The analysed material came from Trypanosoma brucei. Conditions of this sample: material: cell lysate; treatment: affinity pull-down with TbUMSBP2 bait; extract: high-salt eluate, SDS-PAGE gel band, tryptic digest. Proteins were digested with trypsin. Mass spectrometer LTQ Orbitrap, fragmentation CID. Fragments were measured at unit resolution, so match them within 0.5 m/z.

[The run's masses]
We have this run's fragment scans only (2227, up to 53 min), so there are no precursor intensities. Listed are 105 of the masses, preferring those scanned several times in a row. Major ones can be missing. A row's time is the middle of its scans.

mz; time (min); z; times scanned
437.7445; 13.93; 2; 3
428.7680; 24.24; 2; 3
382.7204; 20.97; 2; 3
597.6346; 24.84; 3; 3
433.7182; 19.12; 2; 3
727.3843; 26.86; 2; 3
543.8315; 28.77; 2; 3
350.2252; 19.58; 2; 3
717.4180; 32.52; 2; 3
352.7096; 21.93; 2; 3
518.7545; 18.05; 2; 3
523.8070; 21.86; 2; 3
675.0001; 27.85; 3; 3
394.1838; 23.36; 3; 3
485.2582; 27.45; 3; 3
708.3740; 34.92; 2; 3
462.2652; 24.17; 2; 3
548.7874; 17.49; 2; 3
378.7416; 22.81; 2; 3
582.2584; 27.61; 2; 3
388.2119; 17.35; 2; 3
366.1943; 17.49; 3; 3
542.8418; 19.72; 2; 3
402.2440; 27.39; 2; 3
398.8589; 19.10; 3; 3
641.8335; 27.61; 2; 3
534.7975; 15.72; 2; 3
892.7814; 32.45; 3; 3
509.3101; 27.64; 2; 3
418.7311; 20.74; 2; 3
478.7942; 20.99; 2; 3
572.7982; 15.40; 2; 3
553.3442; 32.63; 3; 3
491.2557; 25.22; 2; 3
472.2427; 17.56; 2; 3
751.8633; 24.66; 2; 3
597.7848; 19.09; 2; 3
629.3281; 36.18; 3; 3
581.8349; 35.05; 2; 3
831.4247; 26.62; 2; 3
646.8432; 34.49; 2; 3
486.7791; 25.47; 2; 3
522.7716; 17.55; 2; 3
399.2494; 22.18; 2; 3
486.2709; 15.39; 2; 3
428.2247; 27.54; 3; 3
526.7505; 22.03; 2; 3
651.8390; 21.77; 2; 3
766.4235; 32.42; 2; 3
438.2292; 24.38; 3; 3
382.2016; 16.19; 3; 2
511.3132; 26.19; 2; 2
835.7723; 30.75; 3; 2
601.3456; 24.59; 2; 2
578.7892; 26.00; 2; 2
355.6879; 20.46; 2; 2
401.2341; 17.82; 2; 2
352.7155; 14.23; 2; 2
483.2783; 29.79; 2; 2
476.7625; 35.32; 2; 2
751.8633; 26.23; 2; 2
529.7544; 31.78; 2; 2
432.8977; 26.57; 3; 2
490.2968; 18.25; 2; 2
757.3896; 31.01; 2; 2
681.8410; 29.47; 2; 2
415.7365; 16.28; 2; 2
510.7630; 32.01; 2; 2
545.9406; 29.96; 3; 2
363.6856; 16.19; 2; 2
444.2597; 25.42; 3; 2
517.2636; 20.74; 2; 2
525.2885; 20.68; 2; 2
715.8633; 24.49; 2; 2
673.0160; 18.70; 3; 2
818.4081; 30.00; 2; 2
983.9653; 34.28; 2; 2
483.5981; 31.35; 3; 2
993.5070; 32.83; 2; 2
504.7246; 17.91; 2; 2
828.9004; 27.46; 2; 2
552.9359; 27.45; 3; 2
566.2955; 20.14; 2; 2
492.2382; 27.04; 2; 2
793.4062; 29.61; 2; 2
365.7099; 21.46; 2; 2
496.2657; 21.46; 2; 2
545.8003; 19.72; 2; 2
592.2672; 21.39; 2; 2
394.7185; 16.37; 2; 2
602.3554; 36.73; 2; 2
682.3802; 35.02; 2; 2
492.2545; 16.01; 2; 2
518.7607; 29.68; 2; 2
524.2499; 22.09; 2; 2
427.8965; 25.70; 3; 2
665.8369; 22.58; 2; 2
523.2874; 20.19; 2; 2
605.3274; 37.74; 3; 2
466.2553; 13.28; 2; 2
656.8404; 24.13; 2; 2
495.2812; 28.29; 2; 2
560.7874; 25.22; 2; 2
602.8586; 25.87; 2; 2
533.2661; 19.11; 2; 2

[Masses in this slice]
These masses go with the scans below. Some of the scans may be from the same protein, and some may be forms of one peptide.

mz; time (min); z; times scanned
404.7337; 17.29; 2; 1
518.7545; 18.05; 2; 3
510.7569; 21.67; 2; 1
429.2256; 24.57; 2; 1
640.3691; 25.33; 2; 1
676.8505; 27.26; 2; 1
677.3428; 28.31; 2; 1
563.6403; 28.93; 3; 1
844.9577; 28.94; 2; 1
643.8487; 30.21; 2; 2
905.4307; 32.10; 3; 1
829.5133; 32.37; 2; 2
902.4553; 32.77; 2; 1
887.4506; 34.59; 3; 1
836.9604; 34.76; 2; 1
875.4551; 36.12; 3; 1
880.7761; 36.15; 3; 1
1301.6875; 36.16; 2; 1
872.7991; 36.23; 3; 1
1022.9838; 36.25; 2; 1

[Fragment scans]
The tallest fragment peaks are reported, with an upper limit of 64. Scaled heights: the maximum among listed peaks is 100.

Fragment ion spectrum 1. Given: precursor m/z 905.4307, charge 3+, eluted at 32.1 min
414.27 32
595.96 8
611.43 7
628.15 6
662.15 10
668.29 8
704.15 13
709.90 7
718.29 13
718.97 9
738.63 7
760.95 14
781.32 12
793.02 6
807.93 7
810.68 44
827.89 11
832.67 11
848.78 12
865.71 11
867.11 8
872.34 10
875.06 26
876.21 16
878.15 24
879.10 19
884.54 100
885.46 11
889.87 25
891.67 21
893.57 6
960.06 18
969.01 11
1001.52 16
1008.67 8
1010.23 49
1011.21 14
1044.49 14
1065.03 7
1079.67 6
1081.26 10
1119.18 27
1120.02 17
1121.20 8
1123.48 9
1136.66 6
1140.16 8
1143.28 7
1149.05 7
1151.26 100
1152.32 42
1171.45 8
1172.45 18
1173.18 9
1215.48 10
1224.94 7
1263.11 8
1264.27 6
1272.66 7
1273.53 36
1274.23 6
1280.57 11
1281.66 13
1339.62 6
Peak assignments: 1151.26 -> b_21++ | 1010.23 -> y_18++ | 810.68 -> y_22+++ | 414.27 -> y_4 | 718.29 -> b_13++ | 1280.57 -> y_12 | 1215.48 -> y_22++ | 1123.48 -> y_20++ | 867.11 -> y_16-H2O++ | 1171.45 -> y_21++ | 1272.66 -> y_23++ | 1079.67 -> b_10
Best candidate: AVDSPLITEDQNIPEGHM(ox)ALDIGPK plus a calcium ion in place of two protons (+37.947 Da), site not determined
Posterior probability: 40%

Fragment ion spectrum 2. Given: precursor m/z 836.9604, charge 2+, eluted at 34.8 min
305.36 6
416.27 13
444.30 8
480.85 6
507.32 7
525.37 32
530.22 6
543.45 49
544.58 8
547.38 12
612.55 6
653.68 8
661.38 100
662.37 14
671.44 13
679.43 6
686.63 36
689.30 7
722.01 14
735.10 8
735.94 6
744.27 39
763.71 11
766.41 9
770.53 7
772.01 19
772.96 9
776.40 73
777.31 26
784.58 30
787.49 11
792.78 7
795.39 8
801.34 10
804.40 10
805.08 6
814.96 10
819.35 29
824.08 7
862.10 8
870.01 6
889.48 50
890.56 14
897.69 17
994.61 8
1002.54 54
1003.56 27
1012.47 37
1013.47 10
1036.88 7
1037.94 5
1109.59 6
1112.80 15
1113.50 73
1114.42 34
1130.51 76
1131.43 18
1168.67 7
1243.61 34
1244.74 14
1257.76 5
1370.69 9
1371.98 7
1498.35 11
Peak assignments: 661.38 -> y_5 | 1130.51 -> y_9 | 776.40 -> y_6 | 1002.54 -> y_8 | 889.48 -> y_7 | 543.45 -> b_5 | 744.27 -> y_12++ | 1012.47 -> b_9 | 686.63 -> y_11++ | 1243.61 -> y_10 | 525.37 -> b_5-H2O | 784.58 -> b_7 | 1003.56 -> y_8 M+1 | 777.31 -> y_6 M+1 | 1131.43 -> y_9 M+1 | 897.69 -> b_8 | 890.56 -> y_7 M+1 | 1244.74 -> y_10 M+1 | 662.37 -> y_5 M+1 | 671.44 -> b_6 | 416.27 -> y_3 | 547.38 -> y_4 | 787.49 -> y_13++ | 1013.47 -> b_9 M+1 | 766.41 -> b_7-H2O | 1370.69 -> b_12 | 544.58 -> b_5 M+1 | 994.61 -> b_9-H2O | 735.10 -> y_12-H2O++ | 1371.98 -> y_11 | 1109.59 -> b_10-NH3 | 530.22 -> y_4-NH3 | 1257.76 -> b_11
Best candidate: VSDKIQLLDNMLQR
Posterior probability: 99%

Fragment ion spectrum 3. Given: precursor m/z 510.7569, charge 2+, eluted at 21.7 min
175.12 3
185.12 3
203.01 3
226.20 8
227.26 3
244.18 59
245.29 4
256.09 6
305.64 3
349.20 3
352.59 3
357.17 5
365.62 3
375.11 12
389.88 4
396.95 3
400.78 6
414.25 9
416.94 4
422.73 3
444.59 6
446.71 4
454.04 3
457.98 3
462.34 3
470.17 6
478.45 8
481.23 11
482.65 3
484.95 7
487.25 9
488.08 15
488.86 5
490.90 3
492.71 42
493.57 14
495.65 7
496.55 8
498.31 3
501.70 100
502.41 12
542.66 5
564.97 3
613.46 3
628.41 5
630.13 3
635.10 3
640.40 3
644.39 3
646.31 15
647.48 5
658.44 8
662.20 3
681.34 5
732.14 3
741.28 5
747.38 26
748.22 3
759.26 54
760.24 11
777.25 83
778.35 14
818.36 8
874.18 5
Peak assignments: 501.70 -> prec-H2O++ | 777.25 -> b_8 | 244.18 -> y_2 | 759.26 -> b_8-H2O | 747.38 -> y_7 | 488.08 -> b_5-H2O | 646.31 -> y_6 | 778.35 -> b_8 M+1 | 375.11 -> b_4 | 760.24 -> b_8-H2O M+1 | 414.25 -> y_4 | 818.36 -> y_8 | 226.20 -> y_2-H2O | 256.09 -> b_3-H2O | 647.48 -> y_6 M+1 | 628.41 -> y_6-H2O | 203.01 -> b_2 | 498.31 -> y_5-NH3 | 175.12 -> a_2 | 748.22 -> y_7 M+1
Best candidate: DSATMTGIPK
Posterior probability: 99%

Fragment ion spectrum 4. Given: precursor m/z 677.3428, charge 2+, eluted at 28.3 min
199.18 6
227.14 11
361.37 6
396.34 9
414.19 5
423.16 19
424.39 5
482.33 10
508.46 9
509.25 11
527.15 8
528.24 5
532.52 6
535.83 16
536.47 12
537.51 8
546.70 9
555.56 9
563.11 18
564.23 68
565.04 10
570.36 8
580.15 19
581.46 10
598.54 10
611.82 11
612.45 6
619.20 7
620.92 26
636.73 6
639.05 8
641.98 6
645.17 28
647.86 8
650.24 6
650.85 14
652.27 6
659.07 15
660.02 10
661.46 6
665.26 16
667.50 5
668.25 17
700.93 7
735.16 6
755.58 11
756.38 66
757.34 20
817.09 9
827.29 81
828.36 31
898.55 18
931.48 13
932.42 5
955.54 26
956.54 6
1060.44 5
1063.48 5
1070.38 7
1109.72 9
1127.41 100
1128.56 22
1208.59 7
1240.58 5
Peak assignments: 1127.41 -> y_11 | 827.29 -> y_7 | 564.23 -> y_11++ | 756.38 -> y_6 | 828.36 -> y_7 M+1 | 620.92 -> y_12++ | 955.54 -> y_9 | 1128.56 -> y_11 M+1 | 757.34 -> y_6 M+1 | 580.15 -> b_7-H2O | 423.16 -> y_3 | 898.55 -> y_8 | 668.25 -> prec-H2O++ | 535.83 -> y_10++ | 931.48 -> b_10 | 227.14 -> b_2 | 509.25 -> b_6-H2O | 598.54 -> b_7 | 527.15 -> b_6 | 1070.38 -> y_10 | 199.18 -> a_2 | 956.54 -> y_9 M+1 | 1060.44 -> b_11-H2O | 1240.58 -> y_12 | 414.19 -> y_7++ | 932.42 -> b_10 M+1
Best candidate: ILGN(deam)GAAGYLM(ox)EK
Posterior probability: 98%

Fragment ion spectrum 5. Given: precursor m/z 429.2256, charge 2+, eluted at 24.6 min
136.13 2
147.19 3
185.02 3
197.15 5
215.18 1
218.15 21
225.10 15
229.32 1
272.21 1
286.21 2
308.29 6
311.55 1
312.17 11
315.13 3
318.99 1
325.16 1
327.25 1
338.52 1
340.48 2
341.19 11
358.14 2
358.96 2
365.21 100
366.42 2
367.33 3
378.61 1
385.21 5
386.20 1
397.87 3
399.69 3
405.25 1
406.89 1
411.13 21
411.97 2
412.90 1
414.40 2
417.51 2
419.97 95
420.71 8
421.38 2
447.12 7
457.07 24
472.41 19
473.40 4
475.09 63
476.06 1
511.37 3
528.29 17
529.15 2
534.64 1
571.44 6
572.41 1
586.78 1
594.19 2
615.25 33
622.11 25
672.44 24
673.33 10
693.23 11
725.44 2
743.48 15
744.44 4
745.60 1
Peak assignments: 365.21 -> y_3 | 419.97 -> prec-H2O++ | 475.09 -> b_4-H2O | 615.25 -> y_5 | 622.11 -> b_5-H2O | 218.15 -> y_2 | 528.29 -> y_4 | 225.10 -> b_2-H2O | 312.17 -> b_3-H2O | 693.23 -> b_6-H2O | 308.29 -> y_5++ | 147.19 -> y_1 | 511.37 -> y_4-NH3 | 529.15 -> y_4 M+1 | 476.06 -> b_4-H2O M+1
Best candidate: EISYFAK
Posterior probability: 99%

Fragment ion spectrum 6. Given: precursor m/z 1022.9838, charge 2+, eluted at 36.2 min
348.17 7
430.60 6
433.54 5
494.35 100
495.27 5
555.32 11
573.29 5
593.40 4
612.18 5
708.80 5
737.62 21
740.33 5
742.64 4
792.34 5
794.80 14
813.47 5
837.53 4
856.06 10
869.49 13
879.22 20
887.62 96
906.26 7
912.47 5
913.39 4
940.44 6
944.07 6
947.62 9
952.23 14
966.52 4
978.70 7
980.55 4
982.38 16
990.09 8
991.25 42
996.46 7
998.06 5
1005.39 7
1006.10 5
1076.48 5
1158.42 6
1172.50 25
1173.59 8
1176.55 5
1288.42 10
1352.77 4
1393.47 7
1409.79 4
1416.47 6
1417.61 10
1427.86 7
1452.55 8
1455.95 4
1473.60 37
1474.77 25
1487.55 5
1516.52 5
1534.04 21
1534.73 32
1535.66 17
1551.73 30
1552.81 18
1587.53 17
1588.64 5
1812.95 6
Peak assignments: 494.35 -> y_4 | 887.62 -> y_15++ | 1473.60 -> y_13 | 1534.73 -> b_14-NH3 | 1551.73 -> b_14 | 1474.77 -> y_13 M+1 | 1172.50 -> y_10 | 737.62 -> y_13++ | 1552.81 -> b_14 M+1 | 1587.53 -> y_14 | 1535.66 -> b_14-NH3 M+1 | 794.80 -> y_14++ | 869.49 -> y_7 | 555.32 -> b_5-NH3 | 856.06 -> b_8-NH3 | 1288.42 -> b_12-NH3 | 1452.55 -> b_13 | 1173.59 -> y_10 M+1 | 1416.47 -> y_12 | 1158.42 -> b_11-H2O | 944.07 -> y_16++ | 495.27 -> y_4 M+1 | 1176.55 -> b_11 | 912.47 -> b_9-H2O | 612.18 -> b_6-NH3 | 740.33 -> y_6 | 708.80 -> y_12++ | 1588.64 -> y_14 M+1 | 593.40 -> y_5
Best candidate: SAIWNGPM(ox)GVFEM(ox)VPYSK
Posterior probability: 99%

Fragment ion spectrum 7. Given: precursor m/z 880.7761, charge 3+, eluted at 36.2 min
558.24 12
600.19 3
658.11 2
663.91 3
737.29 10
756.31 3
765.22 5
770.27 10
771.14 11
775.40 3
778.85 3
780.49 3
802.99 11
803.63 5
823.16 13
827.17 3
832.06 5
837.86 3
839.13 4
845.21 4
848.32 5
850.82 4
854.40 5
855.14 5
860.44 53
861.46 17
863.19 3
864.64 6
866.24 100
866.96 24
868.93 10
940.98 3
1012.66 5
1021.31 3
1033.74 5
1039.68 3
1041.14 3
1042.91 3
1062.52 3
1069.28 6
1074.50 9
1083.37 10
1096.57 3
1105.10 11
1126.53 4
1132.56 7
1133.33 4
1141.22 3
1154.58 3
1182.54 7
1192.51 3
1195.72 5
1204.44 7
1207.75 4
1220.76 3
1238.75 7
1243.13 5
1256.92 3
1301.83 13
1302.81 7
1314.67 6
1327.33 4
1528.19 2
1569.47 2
Peak assignments: 823.16 -> y_15++ or y_8-H2O | 558.24 -> y_10++ | 1105.10 -> b_20++ | 771.14 -> y_21+++ | 1314.67 -> b_12 | 1154.58 -> b_21++ | 1220.76 -> y_22++ | 663.91 -> y_12++ | 658.11 -> b_12++
Best candidate: LSELLSRPVTFAPDC(cam)LNAADVVSK, carrying a calcium ion in place of two protons (+37.947 Da) at an undetermined site
Posterior probability: 40%

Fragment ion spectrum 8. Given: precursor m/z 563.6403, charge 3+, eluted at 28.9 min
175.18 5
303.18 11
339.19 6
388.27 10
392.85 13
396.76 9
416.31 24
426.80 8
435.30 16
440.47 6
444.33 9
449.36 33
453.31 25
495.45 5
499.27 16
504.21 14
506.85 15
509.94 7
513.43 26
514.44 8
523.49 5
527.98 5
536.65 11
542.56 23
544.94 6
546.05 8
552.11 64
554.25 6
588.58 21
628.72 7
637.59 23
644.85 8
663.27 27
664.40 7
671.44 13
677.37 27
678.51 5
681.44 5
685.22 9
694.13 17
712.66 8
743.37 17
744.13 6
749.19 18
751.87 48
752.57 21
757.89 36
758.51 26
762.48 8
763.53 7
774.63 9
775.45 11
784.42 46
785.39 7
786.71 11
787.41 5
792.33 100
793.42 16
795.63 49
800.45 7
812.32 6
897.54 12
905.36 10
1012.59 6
Compared with scan 2, this peptide measures about 15.99 Da heavier. Recurring here: scan 2's b_6, b_7, b_8, b_9 and y_3. Moved by the same mass, divided by the ion's charge: that scan's y_5 to 677.37, y_6 to 792.33, y_7 to 905.36, y_12++ to 751.87, y_13++ to 795.63.
Peak assignments: 792.33 -> y_6 | 795.63 -> y_13++ | 751.87 -> y_12++ | 784.42 -> b_7 | 757.89 -> b_13++ | 449.36 -> b_8++ | 677.37 -> y_5 | 453.31 -> y_7++ | 416.31 -> y_3 | 637.59 -> b_11++ | 694.13 -> b_12++ | 793.42 -> y_6 M+1 | 506.85 -> b_9++ | 671.44 -> b_6 | 392.85 -> b_7++ | 897.54 -> b_8 | 303.18 -> y_2 | 905.36 -> y_7 | 396.76 -> y_6++ | 444.33 -> y_7-H2O++ | 785.39 -> b_7 M+1 | 509.94 -> y_8++ | 1012.59 -> b_9 | 339.19 -> y_5++ | 678.51 -> y_5 M+1 | 175.18 -> y_1
Best candidate: VSDKIQLLDNM(ox)LQR
Posterior probability: 99%

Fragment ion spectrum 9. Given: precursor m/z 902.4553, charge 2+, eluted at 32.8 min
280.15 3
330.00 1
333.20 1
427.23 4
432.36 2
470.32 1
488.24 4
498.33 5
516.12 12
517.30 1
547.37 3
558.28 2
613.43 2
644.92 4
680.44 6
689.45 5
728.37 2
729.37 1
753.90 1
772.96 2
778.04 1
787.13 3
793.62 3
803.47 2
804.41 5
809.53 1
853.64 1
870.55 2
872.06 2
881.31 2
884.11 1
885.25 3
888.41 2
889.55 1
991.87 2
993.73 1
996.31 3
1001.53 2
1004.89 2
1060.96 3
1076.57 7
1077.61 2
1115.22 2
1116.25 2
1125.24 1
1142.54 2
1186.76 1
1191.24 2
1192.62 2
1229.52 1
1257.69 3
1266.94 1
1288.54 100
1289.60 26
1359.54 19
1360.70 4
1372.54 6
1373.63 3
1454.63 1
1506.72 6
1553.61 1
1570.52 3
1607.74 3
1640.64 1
Peak assignments: 1288.54 -> y_12 | 1289.60 -> y_12 M+1 | 1359.54 -> y_13 | 516.12 -> b_5 | 1076.57 -> y_10 | 1506.72 -> y_14 | 1372.54 -> b_13 | 680.44 -> y_13++ | 498.33 -> b_5-H2O | 804.41 -> y_15++ | 689.45 -> y_7 | 644.92 -> y_12++ | 1360.70 -> y_13 M+1 | 488.24 -> a_5 | 427.23 -> b_4-H2O | 1607.74 -> y_15 | 547.37 -> y_5 | 1373.63 -> b_13 M+1 | 280.15 -> b_3-H2O | 1570.52 -> b_15 | 1257.69 -> b_12 | 728.37 -> b_7 | 803.47 -> y_8 | 1001.53 -> b_9 | 888.41 -> b_8 | 432.36 -> y_4 | 1077.61 -> y_10 M+1 | 889.55 -> b_8 M+1 | 517.30 -> b_5 M+1 | 333.20 -> y_3 | 729.37 -> b_7 M+1
Best candidate: PVTFAPDC(cam)LNAADVVSK
Posterior probability: 99%

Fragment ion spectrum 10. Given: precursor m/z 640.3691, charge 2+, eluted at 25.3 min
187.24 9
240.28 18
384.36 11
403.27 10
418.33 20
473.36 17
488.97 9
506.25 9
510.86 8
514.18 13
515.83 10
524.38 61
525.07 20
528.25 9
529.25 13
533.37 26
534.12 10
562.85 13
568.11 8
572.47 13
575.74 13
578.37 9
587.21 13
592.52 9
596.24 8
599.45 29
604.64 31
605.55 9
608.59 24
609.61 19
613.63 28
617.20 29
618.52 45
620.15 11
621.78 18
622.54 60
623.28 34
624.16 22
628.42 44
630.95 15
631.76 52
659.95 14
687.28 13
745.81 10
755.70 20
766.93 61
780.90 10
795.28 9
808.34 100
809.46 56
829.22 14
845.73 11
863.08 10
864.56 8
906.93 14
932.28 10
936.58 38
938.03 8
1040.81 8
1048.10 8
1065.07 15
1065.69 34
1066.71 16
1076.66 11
Peak assignments: 808.34 -> y_7 | 809.46 -> y_7 M+1 | 631.76 -> prec-H2O++ | 936.58 -> y_8 | 1065.69 -> y_9 | 533.37 -> y_9++ | 418.33 -> y_4 | 1066.71 -> y_9 M+1 | 1076.66 -> b_9 | 187.24 -> a_2 or y_2-NH3
Best candidate: TIEKYVQTIGK
Posterior probability: 98%

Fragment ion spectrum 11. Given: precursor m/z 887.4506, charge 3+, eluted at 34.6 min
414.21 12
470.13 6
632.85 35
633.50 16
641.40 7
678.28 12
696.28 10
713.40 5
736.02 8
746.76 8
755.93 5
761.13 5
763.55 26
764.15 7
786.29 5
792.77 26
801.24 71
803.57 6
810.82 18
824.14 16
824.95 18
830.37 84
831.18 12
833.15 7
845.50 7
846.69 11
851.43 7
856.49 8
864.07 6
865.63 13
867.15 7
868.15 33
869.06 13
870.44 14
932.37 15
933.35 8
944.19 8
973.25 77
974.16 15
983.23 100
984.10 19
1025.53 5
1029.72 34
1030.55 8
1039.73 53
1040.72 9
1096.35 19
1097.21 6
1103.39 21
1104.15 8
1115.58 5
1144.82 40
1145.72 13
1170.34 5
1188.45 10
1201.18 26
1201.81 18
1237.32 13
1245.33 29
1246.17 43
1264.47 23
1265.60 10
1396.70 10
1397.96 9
Peak assignments: 983.23 -> y_18++ | 1039.73 -> y_19++ | 1144.82 -> y_21++ | 632.85 -> y_12++ | 868.15 -> y_16++ | 792.77 -> y_22+++ | 763.55 -> y_21+++ | 1264.47 -> y_12 | 1096.35 -> y_20++ | 810.82 -> y_15++ | 932.37 -> y_17++ | 414.21 -> y_4 | 678.28 -> b_7-H2O | 696.28 -> b_7 | 1265.60 -> y_12 M+1 | 1188.45 -> y_22++ | 1396.70 -> b_13 | 746.76 -> y_14++ | 864.07 -> y_24+++ | 470.13 -> b_5 | 713.40 -> y_7
Best candidate: AVDSPLITEDQNIPEGHMALDIGPK
Posterior probability: 99%

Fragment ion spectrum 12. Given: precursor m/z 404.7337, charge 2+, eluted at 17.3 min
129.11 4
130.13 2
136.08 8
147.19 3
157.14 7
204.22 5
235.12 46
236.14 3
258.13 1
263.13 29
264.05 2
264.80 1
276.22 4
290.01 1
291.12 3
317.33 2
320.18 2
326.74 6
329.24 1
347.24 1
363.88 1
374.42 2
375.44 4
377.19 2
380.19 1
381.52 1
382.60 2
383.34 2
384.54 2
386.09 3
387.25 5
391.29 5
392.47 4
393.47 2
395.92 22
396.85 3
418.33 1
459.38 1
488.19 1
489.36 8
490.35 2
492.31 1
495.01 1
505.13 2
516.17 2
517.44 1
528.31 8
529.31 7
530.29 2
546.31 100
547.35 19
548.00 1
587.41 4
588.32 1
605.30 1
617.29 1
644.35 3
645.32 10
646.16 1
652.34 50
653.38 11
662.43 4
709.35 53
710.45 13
Peak assignments: 546.31 -> y_5 | 235.12 -> a_2 | 263.13 -> b_2 | 395.92 -> prec-H2O++ | 547.35 -> y_5 M+1 | 645.32 -> y_6 or b_6-NH3 | 528.31 -> y_5-H2O | 204.22 -> y_2 | 391.29 -> b_3 | 587.41 -> b_5-H2O | 129.11 -> y_1-H2O | 662.43 -> b_6 | 147.19 -> y_1 | 644.35 -> b_6-H2O
Best candidate: YVQTIGK
Posterior probability: 99%

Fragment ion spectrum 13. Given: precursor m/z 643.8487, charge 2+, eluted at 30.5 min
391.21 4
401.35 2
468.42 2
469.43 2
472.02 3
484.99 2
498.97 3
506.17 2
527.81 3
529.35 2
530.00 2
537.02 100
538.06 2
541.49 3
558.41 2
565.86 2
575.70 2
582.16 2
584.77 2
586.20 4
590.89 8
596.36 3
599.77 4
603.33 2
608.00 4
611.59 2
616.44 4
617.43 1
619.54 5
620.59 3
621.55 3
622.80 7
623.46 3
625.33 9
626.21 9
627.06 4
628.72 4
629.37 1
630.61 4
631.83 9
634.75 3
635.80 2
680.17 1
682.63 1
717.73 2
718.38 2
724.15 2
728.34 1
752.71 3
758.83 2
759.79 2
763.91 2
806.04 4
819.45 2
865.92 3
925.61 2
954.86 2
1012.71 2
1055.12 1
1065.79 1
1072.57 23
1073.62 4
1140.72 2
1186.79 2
Peak assignments: 537.02 -> y_10++ | 1072.57 -> y_10 | 391.21 -> y_3 | 1073.62 -> y_10 M+1 | 468.42 -> b_5
Best candidate: TLPGVTVLDDKE
Posterior probability: 99%

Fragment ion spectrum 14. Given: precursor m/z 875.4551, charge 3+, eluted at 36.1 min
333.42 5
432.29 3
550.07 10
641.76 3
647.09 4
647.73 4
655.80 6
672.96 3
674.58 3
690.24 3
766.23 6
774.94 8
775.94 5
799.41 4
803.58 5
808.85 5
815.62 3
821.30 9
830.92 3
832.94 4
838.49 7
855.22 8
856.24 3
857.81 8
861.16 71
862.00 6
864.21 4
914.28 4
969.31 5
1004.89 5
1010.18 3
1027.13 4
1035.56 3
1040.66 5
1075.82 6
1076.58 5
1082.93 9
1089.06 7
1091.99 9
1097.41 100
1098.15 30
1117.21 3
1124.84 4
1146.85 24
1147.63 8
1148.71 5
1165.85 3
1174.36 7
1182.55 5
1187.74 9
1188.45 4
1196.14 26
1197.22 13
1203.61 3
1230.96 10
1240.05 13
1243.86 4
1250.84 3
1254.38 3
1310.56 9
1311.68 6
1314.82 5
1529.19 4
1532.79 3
Peak assignments: none
Best candidate: unassigned

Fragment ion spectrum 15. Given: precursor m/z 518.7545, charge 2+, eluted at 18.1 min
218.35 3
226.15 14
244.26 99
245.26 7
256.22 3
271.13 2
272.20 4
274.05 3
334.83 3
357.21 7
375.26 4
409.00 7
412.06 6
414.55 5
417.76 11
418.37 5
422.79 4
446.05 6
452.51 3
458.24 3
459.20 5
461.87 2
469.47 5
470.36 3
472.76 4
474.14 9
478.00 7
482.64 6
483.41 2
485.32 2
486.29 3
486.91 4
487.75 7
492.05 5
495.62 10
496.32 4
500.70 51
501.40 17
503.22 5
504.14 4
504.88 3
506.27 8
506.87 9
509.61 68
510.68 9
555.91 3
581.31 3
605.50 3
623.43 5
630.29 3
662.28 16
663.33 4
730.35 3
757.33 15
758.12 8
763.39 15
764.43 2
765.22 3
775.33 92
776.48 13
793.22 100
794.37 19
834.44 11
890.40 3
Compared with scan 3, this peptide measures about 16.00 Da heavier. Recurring here: that scan's b_4 and y_2. Moved by the same mass: scan 3's b_8 to 793.22, y_7 to 763.39, y_8 to 834.44.
Peak assignments: 793.22 -> b_8 | 244.26 -> y_2 | 775.33 -> b_8-H2O | 509.61 -> prec-H2O++ | 794.37 -> b_8 M+1 | 662.28 -> y_6 or b_7-H2O | 763.39 -> y_7 | 226.15 -> y_2-H2O | 776.48 -> b_8-H2O M+1 | 834.44 -> y_8 | 417.76 -> y_8++ | 375.26 -> b_4 | 274.05 -> b_3 | 890.40 -> b_9 | 764.43 -> y_7 M+1
Best candidate: DSATM(ox)TGIPK
Posterior probability: 99%

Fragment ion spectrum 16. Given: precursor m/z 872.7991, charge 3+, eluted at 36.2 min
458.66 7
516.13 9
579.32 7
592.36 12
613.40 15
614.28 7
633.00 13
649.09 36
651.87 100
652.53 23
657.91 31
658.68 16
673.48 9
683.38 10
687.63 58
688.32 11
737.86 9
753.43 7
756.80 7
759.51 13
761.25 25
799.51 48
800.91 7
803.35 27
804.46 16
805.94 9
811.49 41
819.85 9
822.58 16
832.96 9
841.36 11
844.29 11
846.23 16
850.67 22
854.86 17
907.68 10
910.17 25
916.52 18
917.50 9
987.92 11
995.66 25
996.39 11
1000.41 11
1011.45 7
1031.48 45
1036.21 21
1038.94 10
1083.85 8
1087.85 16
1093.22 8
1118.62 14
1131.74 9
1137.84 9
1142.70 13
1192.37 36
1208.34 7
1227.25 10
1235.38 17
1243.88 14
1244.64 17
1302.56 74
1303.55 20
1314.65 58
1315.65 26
Peak assignments: 651.87 -> y_12++ | 1302.56 -> y_12 | 687.63 -> y_13++ | 1314.65 -> b_12 | 799.51 -> b_7 | 1031.48 -> y_19++ | 811.49 -> y_15++ | 649.09 -> b_12-H2O++ | 1192.37 -> b_22++ | 657.91 -> b_12++ | 803.35 -> y_8 | 1315.65 -> b_12 M+1 | 761.25 -> y_14++ | 995.66 -> b_9 | 1303.55 -> y_12 M+1 | 916.52 -> y_9 | 804.46 -> y_8 M+1 | 1087.85 -> y_20++ | 1142.70 -> b_21++ | 1000.41 -> b_18++ | 987.92 -> y_18++ | 907.68 -> b_16++ | 917.50 -> y_9 M+1 | 1093.22 -> b_20++ | 458.66 -> y_9++
Best candidate: LSELLSRPVTFAPDC(pam)LNAADVVSK
Posterior probability: 70%

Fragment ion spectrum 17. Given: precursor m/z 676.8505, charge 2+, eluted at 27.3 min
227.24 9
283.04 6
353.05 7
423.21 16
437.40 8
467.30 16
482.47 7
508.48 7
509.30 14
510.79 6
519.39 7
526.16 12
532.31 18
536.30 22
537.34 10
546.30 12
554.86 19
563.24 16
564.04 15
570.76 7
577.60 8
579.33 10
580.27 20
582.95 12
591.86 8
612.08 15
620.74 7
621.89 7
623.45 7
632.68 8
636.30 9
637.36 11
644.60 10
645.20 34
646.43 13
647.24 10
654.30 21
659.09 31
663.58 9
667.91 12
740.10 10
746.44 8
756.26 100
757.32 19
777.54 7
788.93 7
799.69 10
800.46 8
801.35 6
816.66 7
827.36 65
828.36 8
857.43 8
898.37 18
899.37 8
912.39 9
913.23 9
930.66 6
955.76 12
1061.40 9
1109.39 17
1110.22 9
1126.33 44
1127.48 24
Relative to scan 4, this peptide measures about 0.98 Da lighter. Recurring here: that scan's b_2, y_3, y_6, y_7 and y_8.
Peak assignments: 756.26 -> y_6 | 827.36 -> y_7 | 1126.33 -> y_11 | 1127.48 -> y_11 M+1 | 536.30 -> y_4 | 654.30 -> b_8 | 580.27 -> b_7-NH3 | 757.32 -> y_6 M+1 | 898.37 -> y_8 | 1109.39 -> y_11-NH3 | 423.21 -> y_3 | 509.30 -> b_6-NH3 | 526.16 -> b_6 | 667.91 -> prec-H2O++ | 637.36 -> b_8-NH3 | 537.34 -> y_4 M+1 | 579.33 -> b_7-H2O | 636.30 -> b_8-H2O | 912.39 -> b_10-H2O | 227.24 -> b_2 | 1110.22 -> y_11-NH3 M+1 | 828.36 -> y_7 M+1 | 899.37 -> y_8 M+1 | 519.39 -> y_4-NH3 | 930.66 -> b_10
Best candidate: ILGNGAAGYLM(ox)EK
Posterior probability: 99%

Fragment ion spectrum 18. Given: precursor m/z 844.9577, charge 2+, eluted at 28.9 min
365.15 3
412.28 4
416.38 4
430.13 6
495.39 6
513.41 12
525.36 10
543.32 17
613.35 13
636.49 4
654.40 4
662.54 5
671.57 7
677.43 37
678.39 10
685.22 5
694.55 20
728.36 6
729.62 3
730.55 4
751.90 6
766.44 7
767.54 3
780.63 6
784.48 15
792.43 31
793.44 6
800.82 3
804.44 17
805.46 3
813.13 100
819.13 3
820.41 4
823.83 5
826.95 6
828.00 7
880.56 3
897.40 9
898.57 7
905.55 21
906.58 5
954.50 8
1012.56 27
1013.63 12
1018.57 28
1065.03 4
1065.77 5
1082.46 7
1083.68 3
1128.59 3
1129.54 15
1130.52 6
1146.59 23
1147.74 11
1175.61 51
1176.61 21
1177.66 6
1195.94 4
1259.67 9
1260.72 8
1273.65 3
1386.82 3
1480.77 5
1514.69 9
Same neutral mass as scan 8, at another charge and at about the same time. The peaks in common include that scan's b_7, b_8, b_9, y_3, y_5, y_6, y_7 and y_12++.
Peak assignments: 677.43 -> y_5 | 792.43 -> y_6 | 1018.57 -> y_8 | 1012.56 -> b_9 | 1146.59 -> y_9 | 905.55 -> y_7 | 694.55 -> y_11++ | 543.32 -> b_5 | 1129.54 -> y_9-NH3 | 784.48 -> b_7 | 1013.63 -> b_9 M+1 | 1147.74 -> y_9 M+1 | 678.39 -> y_5 M+1 | 525.36 -> b_5-H2O | 897.40 -> b_8 | 1259.67 -> y_10 | 1514.69 -> b_13 | 1260.72 -> y_10 M+1 | 766.44 -> b_7-H2O | 898.57 -> b_8 M+1 | 1130.52 -> y_9-NH3 M+1 | 751.90 -> y_12++ | 430.13 -> b_4 | 793.44 -> y_6 M+1 | 906.58 -> y_7 M+1 | 416.38 -> y_3 | 412.28 -> b_4-H2O | 654.40 -> b_6-NH3 | 1128.59 -> y_9-H2O | 880.56 -> b_8-NH3 | 1273.65 -> b_11 | 1386.82 -> b_12
Best candidate: VSDKIQLLDNM(ox)LQR
Posterior probability: 99%

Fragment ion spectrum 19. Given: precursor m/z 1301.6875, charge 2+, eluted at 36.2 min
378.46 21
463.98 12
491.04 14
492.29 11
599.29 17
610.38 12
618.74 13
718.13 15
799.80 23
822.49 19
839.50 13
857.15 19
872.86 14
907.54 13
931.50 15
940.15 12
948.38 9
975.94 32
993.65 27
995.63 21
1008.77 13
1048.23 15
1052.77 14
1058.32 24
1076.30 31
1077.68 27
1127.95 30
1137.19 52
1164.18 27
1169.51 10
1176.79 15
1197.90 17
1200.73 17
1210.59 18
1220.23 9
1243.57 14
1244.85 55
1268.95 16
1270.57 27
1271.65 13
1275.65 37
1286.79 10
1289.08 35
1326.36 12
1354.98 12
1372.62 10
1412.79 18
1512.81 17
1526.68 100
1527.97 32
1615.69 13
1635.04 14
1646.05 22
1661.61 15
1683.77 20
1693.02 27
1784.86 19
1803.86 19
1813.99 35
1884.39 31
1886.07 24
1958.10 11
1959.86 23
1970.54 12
Peak assignments: 1526.68 -> b_14 | 1244.85 -> y_23++ | 1137.19 -> y_21++ | 1076.30 -> y_10 | 1270.57 -> y_12-H2O | 1959.86 -> y_18 | 995.63 -> b_9 | 1803.86 -> y_17 | 1243.57 -> b_11 | 1271.65 -> y_12-H2O M+1
Best candidate: LSELLSRPVTFAPDC(cam)LNAADVVSK
Posterior probability: 90%

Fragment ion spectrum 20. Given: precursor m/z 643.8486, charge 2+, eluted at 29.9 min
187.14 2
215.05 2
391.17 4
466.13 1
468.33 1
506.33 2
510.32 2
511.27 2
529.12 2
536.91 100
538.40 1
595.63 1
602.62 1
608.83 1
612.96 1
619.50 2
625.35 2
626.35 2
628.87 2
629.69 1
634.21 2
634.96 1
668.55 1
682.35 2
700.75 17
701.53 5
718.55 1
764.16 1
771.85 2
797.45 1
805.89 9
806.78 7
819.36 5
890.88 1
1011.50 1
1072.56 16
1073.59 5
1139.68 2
The same precursor as scan 13. Recurring here: scan 13's y_3, y_10 and y_10++.
Peak assignments: 536.91 -> y_10++ | 1072.56 -> y_10 | 1073.59 -> y_10 M+1 | 819.36 -> y_7 | 391.17 -> y_3 | 187.14 -> a_2 | 619.50 -> y_5 | 1139.68 -> b_11
Best candidate: TLPGVTVLDDKE
Posterior probability: 99%

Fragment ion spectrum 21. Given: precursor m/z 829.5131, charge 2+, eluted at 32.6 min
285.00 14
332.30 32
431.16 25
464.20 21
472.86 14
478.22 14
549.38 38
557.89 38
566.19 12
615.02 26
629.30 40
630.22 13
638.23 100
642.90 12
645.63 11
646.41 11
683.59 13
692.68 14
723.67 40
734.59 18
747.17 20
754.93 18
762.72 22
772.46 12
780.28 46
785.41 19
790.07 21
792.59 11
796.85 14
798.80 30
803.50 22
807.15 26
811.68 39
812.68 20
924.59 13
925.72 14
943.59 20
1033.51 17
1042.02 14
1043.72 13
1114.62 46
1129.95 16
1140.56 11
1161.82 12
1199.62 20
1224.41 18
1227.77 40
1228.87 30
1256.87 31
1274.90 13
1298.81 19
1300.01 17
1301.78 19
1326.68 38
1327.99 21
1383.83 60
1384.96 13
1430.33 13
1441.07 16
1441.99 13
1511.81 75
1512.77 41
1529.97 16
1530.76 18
Peak assignments: 638.23 -> y_13++ | 1511.81 -> b_16 | 1383.83 -> b_14 | 780.28 -> y_16++ | 1114.62 -> b_11 | 1512.77 -> b_16 M+1 | 723.67 -> y_15++ | 1227.77 -> b_12 | 557.89 -> b_11++ | 1326.68 -> b_13 | 332.30 -> y_4 | 1228.87 -> b_12 M+1 | 431.16 -> y_5 | 464.20 -> b_5-NH3 | 734.59 -> b_7 | 472.86 -> b_9++ | 1043.72 -> b_10 | 924.59 -> y_10 | 1384.96 -> b_14 M+1 | 1274.90 -> y_13
Best candidate: VLGNPPRPLVAIVGGAK
Posterior probability: 99%

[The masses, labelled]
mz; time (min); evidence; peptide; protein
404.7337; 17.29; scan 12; YVQTIGK; Phosphoglycerate kinase, cytosolic (P07377)
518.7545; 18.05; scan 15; DSATM(ox)TGIPK; Phosphoglycerate kinase, cytosolic (P07377)
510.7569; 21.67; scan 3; DSATMTGIPK; Phosphoglycerate kinase, cytosolic (P07377)
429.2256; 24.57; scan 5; EISYFAK; Phosphoglycerate kinase, cytosolic (P07377)
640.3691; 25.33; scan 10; TIEKYVQTIGK; Phosphoglycerate kinase, cytosolic (P07377)
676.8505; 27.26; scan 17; ILGNGAAGYLM(ox)EK; Phosphoglycerate kinase, cytosolic (P07377)
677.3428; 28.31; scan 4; ILGN(deam)GAAGYLM(ox)EK; Phosphoglycerate kinase, cytosolic (P07377)
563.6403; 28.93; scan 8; VSDKIQLLDNM(ox)LQR; Phosphoglycerate kinase, cytosolic (P07377)
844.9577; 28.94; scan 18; VSDKIQLLDNM(ox)LQR; Phosphoglycerate kinase, cytosolic (P07377)
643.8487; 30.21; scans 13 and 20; TLPGVTVLDDKE; Phosphoglycerate kinase, cytosolic (P07377)
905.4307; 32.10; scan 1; AVDSPLITEDQNIPEGHM(ox)ALDIGPK plus a calcium ion in place of two protons (+37.947 Da), site not determined (only a guess); Phosphoglycerate kinase, cytosolic (P07377), if the peptide is right
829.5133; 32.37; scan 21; VLGNPPRPLVAIVGGAK; Phosphoglycerate kinase, cytosolic (P07377)
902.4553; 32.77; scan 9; PVTFAPDC(cam)LNAADVVSK; Phosphoglycerate kinase, cytosolic (P07377)
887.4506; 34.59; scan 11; AVDSPLITEDQNIPEGHMALDIGPK; Phosphoglycerate kinase, cytosolic (P07377)
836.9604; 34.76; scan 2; VSDKIQLLDNMLQR; Phosphoglycerate kinase, cytosolic (P07377)
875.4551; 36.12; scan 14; unknown; -
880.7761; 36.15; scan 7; LSELLSRPVTFAPDC(cam)LNAADVVSK, carrying a calcium ion in place of two protons (+37.947 Da) at an undetermined site (only a guess); Phosphoglycerate kinase, cytosolic (P07377), if the peptide is right
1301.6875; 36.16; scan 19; LSELLSRPVTFAPDC(cam)LNAADVVSK; Phosphoglycerate kinase, cytosolic (P07377)
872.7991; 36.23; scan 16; LSELLSRPVTFAPDC(pam)LNAADVVSK (uncertain); Phosphoglycerate kinase, cytosolic (P07377), if the peptide is right
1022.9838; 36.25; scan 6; SAIWNGPM(ox)GVFEM(ox)VPYSK; Phosphoglycerate kinase, cytosolic (P07377)

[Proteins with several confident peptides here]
- Scans 2, 3, 4, 5, 6, 8, 9, 10, 11, 12, 13, 15, 17, 18, 19, 20 and 21: 12 peptides of Phosphoglycerate kinase, cytosolic (P07377). These scans cover residues 99-122, 174-234, 297-332, 335-352 and 410-421 of its 421 residues. Scans 1, 7 and 16 may belong here too.